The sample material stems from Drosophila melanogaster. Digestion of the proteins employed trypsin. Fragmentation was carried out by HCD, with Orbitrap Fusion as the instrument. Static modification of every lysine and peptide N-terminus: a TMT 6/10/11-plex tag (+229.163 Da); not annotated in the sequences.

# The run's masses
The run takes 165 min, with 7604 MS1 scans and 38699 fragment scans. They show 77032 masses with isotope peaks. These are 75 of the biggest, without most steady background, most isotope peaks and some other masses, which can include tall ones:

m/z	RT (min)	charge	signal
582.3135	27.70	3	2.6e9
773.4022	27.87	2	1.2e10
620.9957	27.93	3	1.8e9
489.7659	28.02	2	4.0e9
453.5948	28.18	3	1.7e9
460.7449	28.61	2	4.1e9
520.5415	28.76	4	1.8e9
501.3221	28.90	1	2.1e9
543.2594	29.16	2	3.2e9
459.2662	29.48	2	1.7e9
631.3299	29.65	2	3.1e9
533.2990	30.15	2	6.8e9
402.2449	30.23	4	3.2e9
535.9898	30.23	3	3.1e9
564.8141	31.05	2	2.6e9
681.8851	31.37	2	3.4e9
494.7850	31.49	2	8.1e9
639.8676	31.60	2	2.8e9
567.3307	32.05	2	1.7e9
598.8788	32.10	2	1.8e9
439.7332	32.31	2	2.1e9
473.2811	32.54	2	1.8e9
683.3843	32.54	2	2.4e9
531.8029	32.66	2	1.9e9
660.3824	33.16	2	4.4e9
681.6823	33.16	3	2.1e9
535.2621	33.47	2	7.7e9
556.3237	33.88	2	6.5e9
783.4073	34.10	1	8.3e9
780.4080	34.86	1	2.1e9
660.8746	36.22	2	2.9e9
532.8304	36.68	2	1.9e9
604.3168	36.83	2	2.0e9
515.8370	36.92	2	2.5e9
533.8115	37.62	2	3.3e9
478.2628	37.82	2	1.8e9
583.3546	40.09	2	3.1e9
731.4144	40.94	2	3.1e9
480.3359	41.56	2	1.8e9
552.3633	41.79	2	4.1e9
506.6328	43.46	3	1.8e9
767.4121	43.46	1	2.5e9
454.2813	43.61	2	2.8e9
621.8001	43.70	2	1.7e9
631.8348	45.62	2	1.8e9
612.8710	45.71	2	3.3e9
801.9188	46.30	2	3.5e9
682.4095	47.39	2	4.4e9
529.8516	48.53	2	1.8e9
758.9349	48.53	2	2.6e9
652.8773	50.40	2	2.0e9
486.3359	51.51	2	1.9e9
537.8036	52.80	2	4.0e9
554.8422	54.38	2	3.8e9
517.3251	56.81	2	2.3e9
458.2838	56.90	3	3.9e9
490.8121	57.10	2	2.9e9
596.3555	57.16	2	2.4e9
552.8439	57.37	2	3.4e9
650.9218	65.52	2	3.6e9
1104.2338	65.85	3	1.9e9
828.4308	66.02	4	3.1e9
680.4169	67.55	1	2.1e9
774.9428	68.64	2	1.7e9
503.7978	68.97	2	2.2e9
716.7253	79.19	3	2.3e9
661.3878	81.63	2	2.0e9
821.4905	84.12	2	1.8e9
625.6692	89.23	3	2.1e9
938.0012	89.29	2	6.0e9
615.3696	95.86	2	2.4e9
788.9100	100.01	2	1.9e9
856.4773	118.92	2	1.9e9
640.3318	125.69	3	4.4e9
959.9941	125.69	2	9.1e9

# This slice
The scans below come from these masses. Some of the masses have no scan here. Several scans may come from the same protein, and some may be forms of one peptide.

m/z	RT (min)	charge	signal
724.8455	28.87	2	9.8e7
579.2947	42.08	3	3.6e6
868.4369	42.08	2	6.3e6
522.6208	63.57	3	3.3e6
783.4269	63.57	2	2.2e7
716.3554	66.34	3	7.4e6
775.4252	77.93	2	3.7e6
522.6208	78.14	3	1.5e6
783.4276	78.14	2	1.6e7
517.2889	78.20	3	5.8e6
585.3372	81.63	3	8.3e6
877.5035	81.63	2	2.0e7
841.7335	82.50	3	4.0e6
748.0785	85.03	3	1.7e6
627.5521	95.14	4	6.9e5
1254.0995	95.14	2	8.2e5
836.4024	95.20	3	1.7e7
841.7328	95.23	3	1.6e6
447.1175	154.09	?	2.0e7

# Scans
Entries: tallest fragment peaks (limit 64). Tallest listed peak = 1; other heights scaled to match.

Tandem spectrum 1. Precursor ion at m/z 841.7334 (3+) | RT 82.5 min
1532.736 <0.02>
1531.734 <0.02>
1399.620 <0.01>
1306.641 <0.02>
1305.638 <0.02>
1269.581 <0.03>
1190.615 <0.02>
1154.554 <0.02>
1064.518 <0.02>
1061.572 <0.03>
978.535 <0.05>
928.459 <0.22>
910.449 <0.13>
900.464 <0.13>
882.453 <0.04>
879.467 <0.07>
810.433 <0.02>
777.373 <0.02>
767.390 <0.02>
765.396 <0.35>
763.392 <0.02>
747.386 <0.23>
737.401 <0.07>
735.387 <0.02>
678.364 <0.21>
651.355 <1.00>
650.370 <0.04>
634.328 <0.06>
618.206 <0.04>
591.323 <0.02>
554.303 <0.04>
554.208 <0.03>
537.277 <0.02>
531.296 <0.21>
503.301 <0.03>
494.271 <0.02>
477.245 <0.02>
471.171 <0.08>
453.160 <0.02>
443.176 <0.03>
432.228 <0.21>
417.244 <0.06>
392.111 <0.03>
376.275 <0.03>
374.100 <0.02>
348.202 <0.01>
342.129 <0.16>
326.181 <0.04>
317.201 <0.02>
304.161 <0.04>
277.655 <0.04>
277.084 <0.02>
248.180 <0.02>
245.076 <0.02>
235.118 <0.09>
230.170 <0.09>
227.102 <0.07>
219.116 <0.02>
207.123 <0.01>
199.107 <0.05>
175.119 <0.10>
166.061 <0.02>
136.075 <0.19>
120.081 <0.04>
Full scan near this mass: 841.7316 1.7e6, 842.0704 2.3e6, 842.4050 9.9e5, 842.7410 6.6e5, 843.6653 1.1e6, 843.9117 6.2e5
Potential peptides:
  SDVFSYPEDEM[Oxidation]VLDPHLER, 99%
Protein: Ubiquitin carboxyl-terminal hydrolase (Usp5, Q9VZU7)
Peak annotations:
651.355,y5
765.396,b5
747.386,b5-H2O
928.459,b6
531.296,b3
678.364,b4
432.228,b2
136.075,Imm-Y
342.129,int PED
900.464,a6
910.449,b6-H2O
175.119,y1
230.170,cleaved tag
235.118,int PH
471.171,int PEDE
879.467,y7
737.401,a5
227.102,int PE
634.328,y5-NH3
417.244,y3
978.535,y8
199.107,int PE-CO
554.303,y4
650.370,a4
326.181,y5 2+
618.206,int PEDEM[Oxidation]
120.081,Imm-F
277.655,y4 2+
304.161,y2
1061.572,y9-CH4SO
1269.581,b9
392.111,int DEM[Oxidation]
503.301,a3
317.201,b1
245.076,int ED
1532.736,y13-CH4SO 13C
1531.734,y13-CH4SO
477.245,int PHLE
1306.641,y11-CH4SO 13C
1305.638,y11-CH4SO
1190.615,y10-CH4SO
277.084,int EM[Oxidation]
1154.554,b8
374.100,int DEM[Oxidation]-H2O
537.277,y4-NH3
348.202,int PHL
207.123,int PH-CO

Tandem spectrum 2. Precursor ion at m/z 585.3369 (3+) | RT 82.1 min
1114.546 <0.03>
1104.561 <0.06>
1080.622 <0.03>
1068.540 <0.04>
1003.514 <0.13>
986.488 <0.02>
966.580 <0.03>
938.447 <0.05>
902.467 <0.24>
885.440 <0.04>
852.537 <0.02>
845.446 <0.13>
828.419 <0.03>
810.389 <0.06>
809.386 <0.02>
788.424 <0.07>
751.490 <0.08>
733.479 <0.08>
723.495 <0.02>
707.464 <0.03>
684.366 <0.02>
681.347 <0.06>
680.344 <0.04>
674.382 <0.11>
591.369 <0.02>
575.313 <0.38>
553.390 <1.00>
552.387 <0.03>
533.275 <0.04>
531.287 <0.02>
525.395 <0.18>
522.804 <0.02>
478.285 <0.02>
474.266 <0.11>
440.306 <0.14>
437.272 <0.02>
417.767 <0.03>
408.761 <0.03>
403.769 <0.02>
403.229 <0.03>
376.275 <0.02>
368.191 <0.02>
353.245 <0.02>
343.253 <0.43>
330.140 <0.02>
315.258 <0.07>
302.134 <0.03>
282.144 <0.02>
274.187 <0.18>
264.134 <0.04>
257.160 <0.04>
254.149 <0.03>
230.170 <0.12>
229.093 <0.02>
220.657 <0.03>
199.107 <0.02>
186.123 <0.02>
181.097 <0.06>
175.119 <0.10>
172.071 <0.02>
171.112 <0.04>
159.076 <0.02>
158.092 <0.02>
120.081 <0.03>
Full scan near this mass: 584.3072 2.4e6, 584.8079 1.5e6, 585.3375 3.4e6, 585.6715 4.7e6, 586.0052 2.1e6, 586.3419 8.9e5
Potential peptides:
  LPLPTTGGNVTAEVR, 99%
Protein: Filamin-A (cher, Q9VEN1)
Peak annotations:
553.390,b3
343.253,b1
575.313,y5
902.467,y9
525.395,a3
274.187,y2
440.306,b2
845.446,y8
1003.514,y10
230.170,cleaved tag
674.382,y6
474.266,y4
175.119,y1
751.490,b5
733.479,b5-H2O
788.424,y7
315.258,a1
181.097,int PT-H2O
1104.561,y11
885.440,y9-NH3
171.112,int PT-CO
257.160,y2-NH3
966.580,b8
1080.622,b9
302.134,int TAE
828.419,y8-NH3
403.229,y3
723.495,a5
199.107,int PT
986.488,y10-NH3
159.076,int TG
229.093,int GGN
158.092,y1-NH3
852.537,b6
330.140,int TGGN
172.071,int GN

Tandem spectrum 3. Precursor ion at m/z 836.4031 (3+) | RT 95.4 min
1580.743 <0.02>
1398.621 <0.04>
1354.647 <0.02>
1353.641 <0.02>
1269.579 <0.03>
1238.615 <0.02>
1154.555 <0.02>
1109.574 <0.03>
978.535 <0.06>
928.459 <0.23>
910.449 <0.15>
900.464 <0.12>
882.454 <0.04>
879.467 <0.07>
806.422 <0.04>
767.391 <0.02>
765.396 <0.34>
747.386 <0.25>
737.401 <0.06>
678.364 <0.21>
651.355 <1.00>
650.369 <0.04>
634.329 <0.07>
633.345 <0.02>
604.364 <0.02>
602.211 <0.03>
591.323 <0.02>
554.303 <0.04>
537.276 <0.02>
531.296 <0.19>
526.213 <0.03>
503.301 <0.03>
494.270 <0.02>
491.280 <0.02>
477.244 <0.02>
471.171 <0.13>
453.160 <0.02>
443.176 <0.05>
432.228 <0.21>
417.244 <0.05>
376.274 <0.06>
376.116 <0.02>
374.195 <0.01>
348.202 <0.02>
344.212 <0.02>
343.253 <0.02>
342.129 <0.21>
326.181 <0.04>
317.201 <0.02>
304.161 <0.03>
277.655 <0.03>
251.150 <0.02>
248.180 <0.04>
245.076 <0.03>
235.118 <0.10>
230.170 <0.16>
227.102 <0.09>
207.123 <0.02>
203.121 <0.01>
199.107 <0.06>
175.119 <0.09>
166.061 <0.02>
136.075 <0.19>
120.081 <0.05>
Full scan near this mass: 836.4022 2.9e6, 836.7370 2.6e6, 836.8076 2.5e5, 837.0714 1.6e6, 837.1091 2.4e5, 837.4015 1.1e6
Relative to scan 1, this peptide measures about 15.99 Da lighter. Shared peaks include that scan's y2, y3, y4, y4 2+, y5, y5 2+, y7 and y8.
Potential peptides:
  SDVFSYPEDEMVLDPHLER, 99%
Protein: Ubiquitin carboxyl-terminal hydrolase (Usp5, Q9VZU7)
Peak annotations:
651.355,y5
765.396,b5
747.386,b5-H2O
928.459,b6
678.364,b4
342.129,int PED
432.228,b2
136.075,Imm-Y
531.296,b3
230.170,cleaved tag
910.449,b6-H2O
471.171,int PEDE
900.464,a6
235.118,int PH
175.119,y1
227.102,int PE
879.467,y7
634.329,y5-NH3
978.535,y8
737.401,a5
199.107,int PE-CO
417.244,y3
120.081,Imm-F
326.181,y5 2+
554.303,y4
650.369,a4
1398.621,b10
277.655,y4 2+
245.076,int ED
1269.579,b9
1109.574,y9
304.161,y2
503.301,a3
602.211,int PEDEM
477.244,int PHLE
1354.647,y11 13C
317.201,b1
1353.641,y11
348.202,int PHL
537.276,y4-NH3
1154.555,b8
1238.615,y10
207.123,int PH-CO
633.345,y5-H2O
376.116,int DEM
251.150,int HL

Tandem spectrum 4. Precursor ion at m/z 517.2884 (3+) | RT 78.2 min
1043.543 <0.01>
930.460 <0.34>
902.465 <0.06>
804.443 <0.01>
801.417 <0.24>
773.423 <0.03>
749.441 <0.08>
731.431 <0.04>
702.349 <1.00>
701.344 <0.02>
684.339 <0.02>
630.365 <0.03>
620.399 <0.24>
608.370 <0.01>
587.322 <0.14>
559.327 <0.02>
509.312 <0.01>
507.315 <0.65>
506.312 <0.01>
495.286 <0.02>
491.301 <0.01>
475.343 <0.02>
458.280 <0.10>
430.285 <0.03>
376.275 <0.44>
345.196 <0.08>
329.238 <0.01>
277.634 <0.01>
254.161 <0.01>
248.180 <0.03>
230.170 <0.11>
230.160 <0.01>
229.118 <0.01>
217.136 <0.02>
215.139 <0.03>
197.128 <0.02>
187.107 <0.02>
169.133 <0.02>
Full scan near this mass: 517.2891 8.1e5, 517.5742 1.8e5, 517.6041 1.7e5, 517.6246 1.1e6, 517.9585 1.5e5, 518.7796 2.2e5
Potential peptides:
  DIEDVEIMK, 99%
Protein: Spectrin beta chain (beta-Spec, Q00963)
Peak annotations:
702.349,b4
507.315,y2
376.275,y1
930.460,b6
801.417,b5
620.399,y3
587.322,b3
230.170,cleaved tag
458.280,b2
345.196,b1
749.441,y4
902.465,a6
731.431,y4-H2O
773.423,a5
430.285,a2
559.327,a3
684.339,b4-H2O
254.161,y2 2+
229.118,int VE
1043.543,b7

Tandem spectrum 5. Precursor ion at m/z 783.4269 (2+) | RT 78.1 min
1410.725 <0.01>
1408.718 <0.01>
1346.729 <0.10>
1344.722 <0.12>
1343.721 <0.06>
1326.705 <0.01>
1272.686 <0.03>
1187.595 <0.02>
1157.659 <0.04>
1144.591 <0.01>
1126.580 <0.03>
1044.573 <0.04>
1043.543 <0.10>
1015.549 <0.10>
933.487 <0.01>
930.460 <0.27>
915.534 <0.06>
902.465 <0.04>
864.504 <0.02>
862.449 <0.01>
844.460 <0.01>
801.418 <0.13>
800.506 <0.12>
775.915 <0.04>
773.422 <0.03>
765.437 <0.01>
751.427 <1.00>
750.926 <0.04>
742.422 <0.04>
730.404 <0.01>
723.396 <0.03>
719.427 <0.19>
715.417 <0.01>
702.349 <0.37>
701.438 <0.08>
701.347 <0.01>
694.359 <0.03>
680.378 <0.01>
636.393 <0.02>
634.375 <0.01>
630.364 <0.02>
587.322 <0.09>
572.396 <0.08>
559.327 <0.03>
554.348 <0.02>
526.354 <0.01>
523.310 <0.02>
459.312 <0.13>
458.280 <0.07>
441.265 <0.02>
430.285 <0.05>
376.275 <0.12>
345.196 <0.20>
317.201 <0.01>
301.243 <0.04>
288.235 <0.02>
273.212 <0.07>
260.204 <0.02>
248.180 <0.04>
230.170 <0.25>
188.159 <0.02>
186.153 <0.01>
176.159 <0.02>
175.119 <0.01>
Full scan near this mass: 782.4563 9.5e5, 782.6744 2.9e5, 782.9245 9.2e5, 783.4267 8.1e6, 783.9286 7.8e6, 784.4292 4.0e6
Relative to scan 4, this peptide measures about 16.00 Da heavier. Shared peaks include scan 4's b1, b2, b3, b4, b5, b6, b7 and y1. Moved by the same mass: scan 4's y2 to 523.310, y3 to 636.393, y4 to 765.437.
Potential peptides:
  DIEDVEIM[Oxidation]K, 99%
Protein: Spectrin beta chain (beta-Spec, Q00963)
Peak annotations:
751.427,prec-CH4SO 2+
702.349,b4
930.460,b6
230.170,cleaved tag
345.196,b1
459.312,y2-CH4SO
801.418,b5
376.275,y1
800.506,y5-CH4SO
1015.549,a7
1043.543,b7
587.322,b3
701.438,y4-CH4SO
572.396,y3-CH4SO
458.280,b2
915.534,y6-CH4SO
430.285,a2
902.465,a6
1044.573,y7-CH4SO
1157.659,y8-CH4SO
773.422,a5
1126.580,b8-CH4SO
559.327,a3
523.310,y2
636.393,y3
864.504,y5
765.437,y4
317.201,a1

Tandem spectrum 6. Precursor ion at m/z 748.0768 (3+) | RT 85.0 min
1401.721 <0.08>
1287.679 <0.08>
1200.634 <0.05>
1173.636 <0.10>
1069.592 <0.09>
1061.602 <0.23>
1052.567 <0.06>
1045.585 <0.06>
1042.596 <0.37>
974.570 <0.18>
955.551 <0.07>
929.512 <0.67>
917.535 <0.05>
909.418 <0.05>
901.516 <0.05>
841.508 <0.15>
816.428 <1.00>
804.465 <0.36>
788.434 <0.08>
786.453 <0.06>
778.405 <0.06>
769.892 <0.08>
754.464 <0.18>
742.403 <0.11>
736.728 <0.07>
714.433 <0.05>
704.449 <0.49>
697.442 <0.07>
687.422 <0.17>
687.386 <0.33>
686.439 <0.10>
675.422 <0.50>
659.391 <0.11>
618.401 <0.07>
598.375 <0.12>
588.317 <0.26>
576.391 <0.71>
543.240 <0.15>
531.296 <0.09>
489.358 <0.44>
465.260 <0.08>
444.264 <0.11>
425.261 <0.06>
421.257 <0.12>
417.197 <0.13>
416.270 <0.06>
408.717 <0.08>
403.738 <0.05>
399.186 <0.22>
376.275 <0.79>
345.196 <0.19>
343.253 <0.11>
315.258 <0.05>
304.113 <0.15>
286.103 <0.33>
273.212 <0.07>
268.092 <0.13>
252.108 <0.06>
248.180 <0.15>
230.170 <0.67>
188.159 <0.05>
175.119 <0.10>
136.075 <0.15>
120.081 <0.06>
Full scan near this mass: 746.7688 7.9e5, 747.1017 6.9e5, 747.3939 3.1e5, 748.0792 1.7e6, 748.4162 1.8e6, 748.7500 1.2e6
Potential peptides:
  DVSGVELLMNNHQSLK, 99%
Protein: Spectrin beta chain (beta-Spec, Q00963)
Peak annotations:
816.428,b6
376.275,y1
576.391,y3
230.170,cleaved tag
929.512,b7
704.449,y4
489.358,y2
1042.596,b8
687.386,b5
588.317,b4
345.196,b1
687.422,y4-NH3
841.508,y5
421.257,y5 2+
659.391,a5
742.403,prec-NH3 3+
444.264,b2
686.439,y4-H2O
1173.636,b9
531.296,b3
1069.592,y7
1287.679,b10
1401.721,b11
769.892,b12 2+
788.434,a6
955.551,y6
252.108,int NH
1052.567,y7-NH3
416.270,a2
1200.634,y8
901.516,a7

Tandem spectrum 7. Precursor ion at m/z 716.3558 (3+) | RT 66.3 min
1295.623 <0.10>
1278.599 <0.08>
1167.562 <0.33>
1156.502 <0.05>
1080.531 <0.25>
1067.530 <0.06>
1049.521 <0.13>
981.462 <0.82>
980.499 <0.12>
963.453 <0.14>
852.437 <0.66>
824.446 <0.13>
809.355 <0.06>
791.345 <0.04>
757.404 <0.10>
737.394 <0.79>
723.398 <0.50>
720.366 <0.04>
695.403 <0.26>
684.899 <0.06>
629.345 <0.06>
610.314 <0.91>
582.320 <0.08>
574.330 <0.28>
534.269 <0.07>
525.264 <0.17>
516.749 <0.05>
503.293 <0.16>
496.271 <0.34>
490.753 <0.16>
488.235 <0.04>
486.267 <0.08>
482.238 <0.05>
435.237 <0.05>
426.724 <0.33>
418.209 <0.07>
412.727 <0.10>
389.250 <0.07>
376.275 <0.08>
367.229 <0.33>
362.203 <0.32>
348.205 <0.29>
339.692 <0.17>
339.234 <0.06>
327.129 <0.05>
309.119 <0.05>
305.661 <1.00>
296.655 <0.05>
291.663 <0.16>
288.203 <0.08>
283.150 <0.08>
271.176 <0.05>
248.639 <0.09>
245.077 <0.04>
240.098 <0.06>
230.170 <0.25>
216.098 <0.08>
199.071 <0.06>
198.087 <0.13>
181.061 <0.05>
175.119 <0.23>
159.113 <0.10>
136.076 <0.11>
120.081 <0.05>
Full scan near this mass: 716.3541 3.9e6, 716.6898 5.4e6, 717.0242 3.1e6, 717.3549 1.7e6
Potential peptides:
  HENLEQSVEDYANTIR, 99%
Protein: Spectrin beta chain (beta-Spec, Q00963)
Peak annotations:
305.661,b3 2+
610.314,b3
981.462,y8
737.394,y6
852.437,b5
723.398,b4
496.271,b2
426.724,b5 2+
1167.562,y10
367.229,b1
362.203,b4 2+
574.330,y5
695.403,a4
1080.531,y9
230.170,cleaved tag
175.119,y1
525.264,b7-H2O 2+
503.293,y4
490.753,b6 2+
963.453,y8-H2O
198.087,int QS-H2O
1049.521,b7-H2O
824.446,a5
980.499,b6
136.076,Imm-Y
248.639,b2 2+
486.267,y4-NH3
582.320,a3
288.203,y2
216.098,int QS
389.250,y3
418.209,b5-NH3 2+
534.269,b7 2+
339.234,a1
1067.530,b7
482.238,b6-NH3 2+
296.655,b3-H2O 2+
271.176,y2-NH3
245.077,int ED
720.366,y6-NH3

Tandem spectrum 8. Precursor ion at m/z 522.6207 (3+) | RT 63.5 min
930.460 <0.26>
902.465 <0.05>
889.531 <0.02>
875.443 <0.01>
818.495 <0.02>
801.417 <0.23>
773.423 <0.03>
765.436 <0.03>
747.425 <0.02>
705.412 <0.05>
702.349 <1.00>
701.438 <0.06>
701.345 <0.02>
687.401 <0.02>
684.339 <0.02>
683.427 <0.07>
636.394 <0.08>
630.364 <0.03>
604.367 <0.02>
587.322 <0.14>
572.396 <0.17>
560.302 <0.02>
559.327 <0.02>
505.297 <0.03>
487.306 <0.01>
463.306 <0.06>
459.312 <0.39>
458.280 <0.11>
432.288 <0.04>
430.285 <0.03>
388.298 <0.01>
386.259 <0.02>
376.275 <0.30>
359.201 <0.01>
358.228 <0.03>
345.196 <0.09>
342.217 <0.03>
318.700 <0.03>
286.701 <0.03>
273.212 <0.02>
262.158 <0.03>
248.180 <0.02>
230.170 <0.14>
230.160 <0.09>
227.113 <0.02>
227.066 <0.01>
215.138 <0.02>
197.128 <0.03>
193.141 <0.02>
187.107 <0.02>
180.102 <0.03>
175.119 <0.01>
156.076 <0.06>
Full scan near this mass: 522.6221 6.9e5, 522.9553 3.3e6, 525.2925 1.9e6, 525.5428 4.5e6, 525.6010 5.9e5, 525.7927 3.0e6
The same neutral mass as scan 5, at another charge, but 15 min earlier. Shared peaks include scan 5's b2, b3, b4, b5, b6, y1, y3 and y4.
Potential peptides:
  DIEDVEIM[Oxidation]K, 99%
Protein: Spectrin beta chain (beta-Spec, Q00963)
Peak annotations:
702.349,b4
459.312,y2-CH4SO
376.275,y1
930.460,b6
801.417,b5
572.396,y3-CH4SO
230.170,cleaved tag
587.322,b3
458.280,b2
230.160,y2-CH4SO 2+
345.196,b1
636.394,y3
701.438,y4-CH4SO
902.465,a6
773.423,a5
262.158,y2 2+
430.285,a2
286.701,y3-CH4SO 2+
765.436,y4
505.297,y2-H2O
318.700,y3 2+
559.327,a3
747.425,y4-H2O
684.339,b4-H2O

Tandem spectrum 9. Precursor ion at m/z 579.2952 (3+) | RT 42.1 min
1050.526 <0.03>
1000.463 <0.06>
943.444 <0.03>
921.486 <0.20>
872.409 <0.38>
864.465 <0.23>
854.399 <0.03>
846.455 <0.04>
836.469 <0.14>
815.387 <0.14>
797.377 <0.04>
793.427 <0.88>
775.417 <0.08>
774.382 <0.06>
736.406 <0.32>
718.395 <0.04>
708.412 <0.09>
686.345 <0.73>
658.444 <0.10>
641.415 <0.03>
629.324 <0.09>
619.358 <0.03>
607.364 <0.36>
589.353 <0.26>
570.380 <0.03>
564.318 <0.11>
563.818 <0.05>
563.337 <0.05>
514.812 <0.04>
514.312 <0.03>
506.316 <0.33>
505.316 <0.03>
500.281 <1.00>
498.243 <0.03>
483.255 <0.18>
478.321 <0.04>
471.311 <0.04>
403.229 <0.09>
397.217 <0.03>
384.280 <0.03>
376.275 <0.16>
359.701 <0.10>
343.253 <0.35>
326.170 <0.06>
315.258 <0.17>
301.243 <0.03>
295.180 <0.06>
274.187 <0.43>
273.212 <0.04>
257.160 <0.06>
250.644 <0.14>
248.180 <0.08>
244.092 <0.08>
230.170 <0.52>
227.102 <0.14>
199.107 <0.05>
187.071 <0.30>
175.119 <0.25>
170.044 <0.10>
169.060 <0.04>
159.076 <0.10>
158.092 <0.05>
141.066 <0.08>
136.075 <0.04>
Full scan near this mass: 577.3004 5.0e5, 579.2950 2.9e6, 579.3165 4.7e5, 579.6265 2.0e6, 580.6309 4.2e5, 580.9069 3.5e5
Potential peptides:
  IYTEGAGEGEPEVR, 99%
Protein: Filamin-A (cher, Q9VEN1)
Peak annotations:
500.281,y4
793.427,b5
686.345,y6
230.170,cleaved tag
274.187,y2
872.409,y8
607.364,b3
343.253,b1
506.316,b2
736.406,b4
187.071,int EG
589.353,b3-H2O
175.119,y1
864.465,b6
921.486,b7
483.255,y4-NH3
315.258,a1
836.469,a6
227.102,int EP
815.387,y7
250.644,y4 2+
159.076,int EG-CO
629.324,y5
403.229,y3
708.412,a4
244.092,int GEG
775.417,b5-H2O
257.160,y2-NH3
326.170,int PEV
1000.463,y10
158.092,y1-NH3
199.107,int EP-CO
718.395,b4-H2O
136.075,Imm-Y
478.321,a2
846.455,b6-H2O
169.060,int EG-H2O
797.377,y7-H2O
943.444,y9
854.399,y8-H2O
1050.526,b8

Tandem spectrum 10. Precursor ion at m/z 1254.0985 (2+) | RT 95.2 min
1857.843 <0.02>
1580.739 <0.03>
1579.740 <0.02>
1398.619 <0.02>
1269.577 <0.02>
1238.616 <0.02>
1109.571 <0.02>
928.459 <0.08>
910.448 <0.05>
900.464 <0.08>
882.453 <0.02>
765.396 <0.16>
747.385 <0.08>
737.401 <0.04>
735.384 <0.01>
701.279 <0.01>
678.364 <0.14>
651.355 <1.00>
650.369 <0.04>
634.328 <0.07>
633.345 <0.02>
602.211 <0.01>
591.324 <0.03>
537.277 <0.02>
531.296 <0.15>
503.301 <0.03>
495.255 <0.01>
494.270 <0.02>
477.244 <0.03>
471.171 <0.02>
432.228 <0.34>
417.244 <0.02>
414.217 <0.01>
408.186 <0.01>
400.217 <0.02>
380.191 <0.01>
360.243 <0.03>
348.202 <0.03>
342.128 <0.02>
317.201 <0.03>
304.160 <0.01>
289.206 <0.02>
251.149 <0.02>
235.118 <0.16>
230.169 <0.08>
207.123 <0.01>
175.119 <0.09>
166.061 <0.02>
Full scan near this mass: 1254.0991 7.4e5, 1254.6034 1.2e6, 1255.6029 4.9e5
Same neutral mass as scan 3, in a different charge state and at about the same time. Shared peaks include that scan's b9, b10, y1, y2, y3, y5, y9 and y10.
Potential peptides:
  SDVFSYPEDEMVLDPHLER, 99%
Protein: Ubiquitin carboxyl-terminal hydrolase (Usp5, Q9VZU7)
Peak annotations:
651.355,y5
432.228,b2
765.396,b5
235.118,int PH
531.296,b3
678.364,b4
175.119,y1
230.169,cleaved tag
747.385,b5-H2O
928.459,b6
900.464,a6
634.328,y5-NH3
910.448,b6-H2O
650.369,a4
737.401,a5
503.301,a3
348.202,int PHL
1580.739,y13 13C
477.244,int PHLE
317.201,b1
471.171,int PEDE
1238.616,y10
1269.577,b9
342.128,int PED
537.277,y4-NH3
417.244,y3
289.206,a1
1579.740,y13
400.217,y3-NH3
633.345,y5-H2O
251.149,int HL
1398.619,b10
1109.571,y9
414.217,b2-H2O
602.211,int PEDEM
701.279,int PEDEMV
304.160,y2
207.123,int PH-CO
380.191,int HLE

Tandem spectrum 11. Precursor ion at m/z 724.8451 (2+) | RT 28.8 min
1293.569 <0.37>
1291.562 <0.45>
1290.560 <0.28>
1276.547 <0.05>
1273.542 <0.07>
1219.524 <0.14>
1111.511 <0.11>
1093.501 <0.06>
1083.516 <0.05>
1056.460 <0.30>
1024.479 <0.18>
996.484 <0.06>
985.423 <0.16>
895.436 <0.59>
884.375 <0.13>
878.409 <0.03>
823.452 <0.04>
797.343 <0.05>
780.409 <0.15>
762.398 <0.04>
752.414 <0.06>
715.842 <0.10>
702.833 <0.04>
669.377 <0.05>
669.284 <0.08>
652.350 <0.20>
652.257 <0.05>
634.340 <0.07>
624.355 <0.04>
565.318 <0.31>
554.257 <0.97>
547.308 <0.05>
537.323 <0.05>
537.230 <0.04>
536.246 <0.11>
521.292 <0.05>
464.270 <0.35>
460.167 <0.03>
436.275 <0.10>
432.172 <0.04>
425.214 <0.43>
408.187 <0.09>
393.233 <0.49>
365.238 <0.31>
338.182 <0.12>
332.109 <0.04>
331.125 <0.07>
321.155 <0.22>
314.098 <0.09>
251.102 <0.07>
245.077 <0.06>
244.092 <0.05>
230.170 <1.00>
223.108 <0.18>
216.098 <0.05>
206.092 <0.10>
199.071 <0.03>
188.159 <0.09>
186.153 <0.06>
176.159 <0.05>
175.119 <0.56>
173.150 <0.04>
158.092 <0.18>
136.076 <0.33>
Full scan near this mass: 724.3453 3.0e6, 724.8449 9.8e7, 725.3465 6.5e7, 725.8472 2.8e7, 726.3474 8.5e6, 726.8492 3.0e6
Potential peptides:
  YATSQDESYR, 99%
Protein: Spectrin beta chain (beta-Spec, Q00963)
Peak annotations:
230.170,cleaved tag
554.257,y4
895.436,b6
175.119,y1
393.233,b1
425.214,y3
464.270,b2
136.076,Imm-Y
565.318,b3
365.238,a1
1056.460,y9
321.155,y2-NH3
652.350,b4
158.092,y1-NH3
223.108,int SY-CO
1024.479,b7
985.423,y8
780.409,b5
884.375,y7
338.182,y2
1111.511,b8
536.246,y4-H2O
715.842,prec-H2O 2+
436.275,a2
408.187,y3-NH3
314.098,int DES-H2O
669.284,y5
634.340,b4-H2O
331.125,int SQD
251.102,int SY
1093.501,b8-H2O
996.484,a7
245.077,int DE
752.414,a5
216.098,int SQ
244.092,int QD
547.308,b3-H2O
797.343,y6
652.257,y5-NH3
1083.516,a8
537.323,a3
432.172,int TSQD
624.355,a4
332.109,int DES
762.398,b5-H2O
537.230,y4-NH3
878.409,b6-NH3
460.167,int SQDE

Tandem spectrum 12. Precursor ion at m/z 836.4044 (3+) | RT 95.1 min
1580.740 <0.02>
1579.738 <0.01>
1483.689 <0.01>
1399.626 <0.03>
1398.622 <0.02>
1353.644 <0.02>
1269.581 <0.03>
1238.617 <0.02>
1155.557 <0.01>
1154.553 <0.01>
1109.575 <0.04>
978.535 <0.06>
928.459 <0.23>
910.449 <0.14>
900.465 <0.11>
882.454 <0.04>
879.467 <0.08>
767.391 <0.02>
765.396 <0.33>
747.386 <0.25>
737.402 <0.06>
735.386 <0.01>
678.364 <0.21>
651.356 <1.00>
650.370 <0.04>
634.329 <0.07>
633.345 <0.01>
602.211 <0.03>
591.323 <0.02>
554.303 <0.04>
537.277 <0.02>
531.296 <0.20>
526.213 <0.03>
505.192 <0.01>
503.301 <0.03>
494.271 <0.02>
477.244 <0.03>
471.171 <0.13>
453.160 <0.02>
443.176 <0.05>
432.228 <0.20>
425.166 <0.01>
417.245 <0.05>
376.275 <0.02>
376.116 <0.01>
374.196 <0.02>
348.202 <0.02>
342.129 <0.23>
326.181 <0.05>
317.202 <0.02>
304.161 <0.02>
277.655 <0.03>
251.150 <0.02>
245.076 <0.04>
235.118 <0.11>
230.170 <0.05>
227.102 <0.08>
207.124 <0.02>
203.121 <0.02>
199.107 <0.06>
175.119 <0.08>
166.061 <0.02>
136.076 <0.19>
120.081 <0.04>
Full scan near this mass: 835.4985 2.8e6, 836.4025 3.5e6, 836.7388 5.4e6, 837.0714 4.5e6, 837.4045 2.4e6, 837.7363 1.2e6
The same precursor as scan 3 and at about the same time. The peaks in common include that scan's y4 2+, y5, y5 2+, y7, y8, y9, y10 and y11.
Potential peptides:
  SDVFSYPEDEMVLDPHLER, 99%
Protein: Ubiquitin carboxyl-terminal hydrolase (Usp5, Q9VZU7)
Peak annotations:
651.356,y5
765.396,b5
747.386,b5-H2O
342.129,int PED
928.459,b6
678.364,b4
432.228,b2
531.296,b3
136.076,Imm-Y
910.449,b6-H2O
471.171,int PEDE
900.465,a6
235.118,int PH
879.467,y7
175.119,y1
227.102,int PE
634.329,y5-NH3
737.402,a5
199.107,int PE-CO
978.535,y8
230.170,cleaved tag
326.181,y5 2+
417.245,y3
554.303,y4
120.081,Imm-F
650.370,a4
1109.575,y9
245.076,int ED
277.655,y4 2+
602.211,int PEDEM
503.301,a3
1269.581,b9
1399.626,b10 13C
477.244,int PHLE
304.161,y2
1398.622,b10
1353.644,y11
348.202,int PHL
1580.740,y13 13C
1238.617,y10
207.124,int PH-CO
251.150,int HL
317.202,b1
537.277,y4-NH3
633.345,y5-H2O
376.116,int DEM
1155.557,b8 13C
1154.553,b8
1579.738,y13
505.192,int YPED

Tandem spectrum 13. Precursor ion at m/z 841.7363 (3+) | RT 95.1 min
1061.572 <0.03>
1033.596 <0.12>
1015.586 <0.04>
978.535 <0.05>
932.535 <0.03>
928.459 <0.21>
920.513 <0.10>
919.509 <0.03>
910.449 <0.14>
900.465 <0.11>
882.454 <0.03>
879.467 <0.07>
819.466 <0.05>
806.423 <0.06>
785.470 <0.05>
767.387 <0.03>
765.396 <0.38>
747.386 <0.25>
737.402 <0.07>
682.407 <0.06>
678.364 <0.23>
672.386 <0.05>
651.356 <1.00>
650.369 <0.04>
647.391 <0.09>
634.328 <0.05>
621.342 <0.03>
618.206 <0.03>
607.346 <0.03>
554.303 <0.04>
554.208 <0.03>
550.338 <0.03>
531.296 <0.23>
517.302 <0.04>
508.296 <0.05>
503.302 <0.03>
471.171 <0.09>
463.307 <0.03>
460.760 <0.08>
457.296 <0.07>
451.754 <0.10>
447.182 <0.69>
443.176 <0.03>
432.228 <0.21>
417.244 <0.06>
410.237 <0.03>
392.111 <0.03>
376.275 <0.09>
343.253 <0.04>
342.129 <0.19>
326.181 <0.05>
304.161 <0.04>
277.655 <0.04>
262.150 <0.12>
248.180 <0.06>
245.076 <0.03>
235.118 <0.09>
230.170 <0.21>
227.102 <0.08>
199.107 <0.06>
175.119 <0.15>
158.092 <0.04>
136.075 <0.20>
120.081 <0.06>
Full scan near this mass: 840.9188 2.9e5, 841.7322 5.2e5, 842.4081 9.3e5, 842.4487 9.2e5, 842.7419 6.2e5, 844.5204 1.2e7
Same precursor as scan 1, but 13 min later. Recurring here: scan 1's y2, y3, y4, y4 2+, y5, y5 2+, y7 and y8.
Potential peptides:
  SDVFSYPEDEM[Oxidation]VLDPHLER, 99%
Protein: Ubiquitin carboxyl-terminal hydrolase (Usp5, Q9VZU7)
Peak annotations:
651.356,y5
765.396,b5
747.386,b5-H2O
531.296,b3
678.364,b4
432.228,b2
928.459,b6
230.170,cleaved tag
136.075,Imm-Y
342.129,int PED
175.119,y1
910.449,b6-H2O
900.465,a6
471.171,int PEDE
235.118,int PH
227.102,int PE
879.467,y7
737.402,a5
120.081,Imm-F
417.244,y3
199.107,int PE-CO
978.535,y8
634.328,y5-NH3
326.181,y5 2+
554.303,y4
158.092,y1-NH3
277.655,y4 2+
304.161,y2
650.369,a4
618.206,int PEDEM[Oxidation]
503.302,a3
392.111,int DEM[Oxidation]
245.076,int ED
1061.572,y9-CH4SO

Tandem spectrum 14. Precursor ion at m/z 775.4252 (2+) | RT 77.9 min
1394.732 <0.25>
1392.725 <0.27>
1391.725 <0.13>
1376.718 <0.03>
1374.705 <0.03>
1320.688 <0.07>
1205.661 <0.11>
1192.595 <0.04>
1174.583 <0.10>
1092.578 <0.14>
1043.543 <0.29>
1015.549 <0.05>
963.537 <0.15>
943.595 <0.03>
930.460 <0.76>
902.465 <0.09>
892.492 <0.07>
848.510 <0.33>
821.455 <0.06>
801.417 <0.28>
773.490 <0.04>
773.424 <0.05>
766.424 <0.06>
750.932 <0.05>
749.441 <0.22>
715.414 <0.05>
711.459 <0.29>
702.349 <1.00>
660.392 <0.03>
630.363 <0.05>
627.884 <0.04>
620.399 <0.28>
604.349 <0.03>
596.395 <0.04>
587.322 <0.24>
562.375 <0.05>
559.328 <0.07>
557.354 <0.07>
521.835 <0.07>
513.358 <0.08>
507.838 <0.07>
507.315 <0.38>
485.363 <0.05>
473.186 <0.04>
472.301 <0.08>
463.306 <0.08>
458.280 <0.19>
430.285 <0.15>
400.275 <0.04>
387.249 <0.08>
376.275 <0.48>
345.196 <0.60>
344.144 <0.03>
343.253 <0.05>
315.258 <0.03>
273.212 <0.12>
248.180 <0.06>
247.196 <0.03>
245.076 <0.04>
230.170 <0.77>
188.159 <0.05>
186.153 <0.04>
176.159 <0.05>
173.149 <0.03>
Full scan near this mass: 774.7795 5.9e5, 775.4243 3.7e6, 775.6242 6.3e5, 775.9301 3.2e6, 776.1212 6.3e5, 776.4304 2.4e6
The same neutral mass as scan 4, at another charge and at about the same time. The peaks in common include that scan's b4, b5, b6, b7, y1, y2, y3 and y4.
Potential peptides:
  DIEDVEIMK, 90%
Protein: Spectrin beta chain (beta-Spec, Q00963)
Peak annotations:
702.349,b4
230.170,cleaved tag
930.460,b6
345.196,b1
376.275,y1
507.315,y2
848.510,y5
1043.543,b7
801.417,b5
620.399,y3
587.322,b3
749.441,y4
458.280,b2
963.537,y6
430.285,a2
1092.578,y7
1205.661,y8
1174.583,b8
902.465,a6
559.328,a3
766.424,prec-H2O 2+
773.424,a5
1015.549,a7
473.186,int EDVE
245.076,int ED
344.144,int EDV
Probable co-eluting peptide: KADIGVAM[Oxidation]GIAGSDVSK, charge 3, m/z 774.78; its peaks: y2 463.306, y3 562.375, b3 773.490, y6 821.455, y7 892.492, b5 943.595

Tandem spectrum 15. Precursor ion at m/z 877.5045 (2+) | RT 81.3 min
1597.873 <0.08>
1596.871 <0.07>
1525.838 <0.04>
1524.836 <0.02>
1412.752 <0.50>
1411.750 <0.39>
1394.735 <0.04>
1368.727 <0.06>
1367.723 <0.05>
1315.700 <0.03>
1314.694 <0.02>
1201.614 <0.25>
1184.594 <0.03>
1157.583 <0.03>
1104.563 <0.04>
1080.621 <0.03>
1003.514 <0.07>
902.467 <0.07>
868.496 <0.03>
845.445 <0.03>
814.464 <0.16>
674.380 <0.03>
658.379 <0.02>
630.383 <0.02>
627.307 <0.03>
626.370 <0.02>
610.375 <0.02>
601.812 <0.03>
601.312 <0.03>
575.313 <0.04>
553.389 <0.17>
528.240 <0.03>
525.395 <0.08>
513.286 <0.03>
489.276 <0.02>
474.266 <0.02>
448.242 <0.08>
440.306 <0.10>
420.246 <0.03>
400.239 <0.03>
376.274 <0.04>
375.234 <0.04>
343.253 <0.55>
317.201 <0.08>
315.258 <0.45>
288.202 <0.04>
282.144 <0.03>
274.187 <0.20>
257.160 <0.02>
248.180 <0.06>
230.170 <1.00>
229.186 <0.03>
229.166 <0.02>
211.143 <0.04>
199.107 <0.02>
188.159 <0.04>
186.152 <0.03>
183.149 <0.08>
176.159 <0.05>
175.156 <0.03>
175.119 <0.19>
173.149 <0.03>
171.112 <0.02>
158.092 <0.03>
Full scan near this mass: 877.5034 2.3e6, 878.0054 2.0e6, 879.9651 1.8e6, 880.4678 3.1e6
Same neutral mass as scan 2, at another charge. The peaks in common include that scan's y2, y4, y5, y6, y8, y9, y10 and y11.
Potential peptides:
  LPLPTTGGNVTAEVR, 99%
Protein: Filamin-A (cher, Q9VEN1)
Peak annotations:
230.170,cleaved tag
343.253,b1
1412.752,y14 13C
315.258,a1
1411.750,y14
1201.614,y12
274.187,y2
175.119,y1
553.389,b3
440.306,b2
183.149,int PL-CO
525.395,a3
902.467,y9
1003.514,y10
1104.563,y11
575.313,y5
1394.735,y14-NH3
211.143,int PL
601.812,y12 2+ 13C
528.240,int PTTGGN
1080.621,b9
1315.700,y13 13C
868.496,prec-H2O 2+
845.445,y8
1184.594,y12-NH3
674.380,y6
158.092,y1-NH3
601.312,y12 2+
199.107,int PT
257.160,y2-NH3
474.266,y4
1314.694,y13
171.112,int PT-CO

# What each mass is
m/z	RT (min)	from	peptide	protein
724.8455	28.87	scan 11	YATSQDESYR	beta-Spec
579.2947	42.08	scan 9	IYTEGAGEGEPEVR	cher
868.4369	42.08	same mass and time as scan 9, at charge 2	IYTEGAGEGEPEVR	cher
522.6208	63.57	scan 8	DIEDVEIM[Oxidation]K	beta-Spec
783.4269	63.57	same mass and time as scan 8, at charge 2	DIEDVEIM[Oxidation]K	beta-Spec
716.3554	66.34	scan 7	HENLEQSVEDYANTIR	beta-Spec
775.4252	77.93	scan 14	DIEDVEIMK	beta-Spec
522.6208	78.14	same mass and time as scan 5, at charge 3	DIEDVEIM[Oxidation]K	beta-Spec
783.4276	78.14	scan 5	DIEDVEIM[Oxidation]K	beta-Spec
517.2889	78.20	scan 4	DIEDVEIMK	beta-Spec
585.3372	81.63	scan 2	LPLPTTGGNVTAEVR	cher
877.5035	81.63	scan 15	LPLPTTGGNVTAEVR	cher
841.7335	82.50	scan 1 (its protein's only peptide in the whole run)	SDVFSYPEDEM[Oxidation]VLDPHLER	Usp5 (rests on one peptide)
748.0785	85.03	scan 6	DVSGVELLMNNHQSLK	beta-Spec
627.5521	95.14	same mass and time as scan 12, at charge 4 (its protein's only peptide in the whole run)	SDVFSYPEDEMVLDPHLER	Usp5 (rests on one peptide)
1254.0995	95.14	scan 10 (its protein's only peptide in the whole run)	SDVFSYPEDEMVLDPHLER	Usp5 (rests on one peptide)
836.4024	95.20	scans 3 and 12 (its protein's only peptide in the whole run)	SDVFSYPEDEMVLDPHLER	Usp5 (rests on one peptide)
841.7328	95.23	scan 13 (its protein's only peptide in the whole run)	SDVFSYPEDEM[Oxidation]VLDPHLER	Usp5 (rests on one peptide)
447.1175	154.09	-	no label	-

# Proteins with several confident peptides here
- Scans 2, 9 and 15: 2 peptides of Filamin-A (cher, Q9VEN1). These scans cover residues 478-491 and 1358-1372 of its 2210 residues.
- Scans 4, 5, 6, 7, 8, 11 and 14: 4 peptides of Spectrin beta chain (beta-Spec, Q00963). These scans cover residues 877-885, 1295-1304, 1635-1650 and 1943-1958 of its 2291 residues.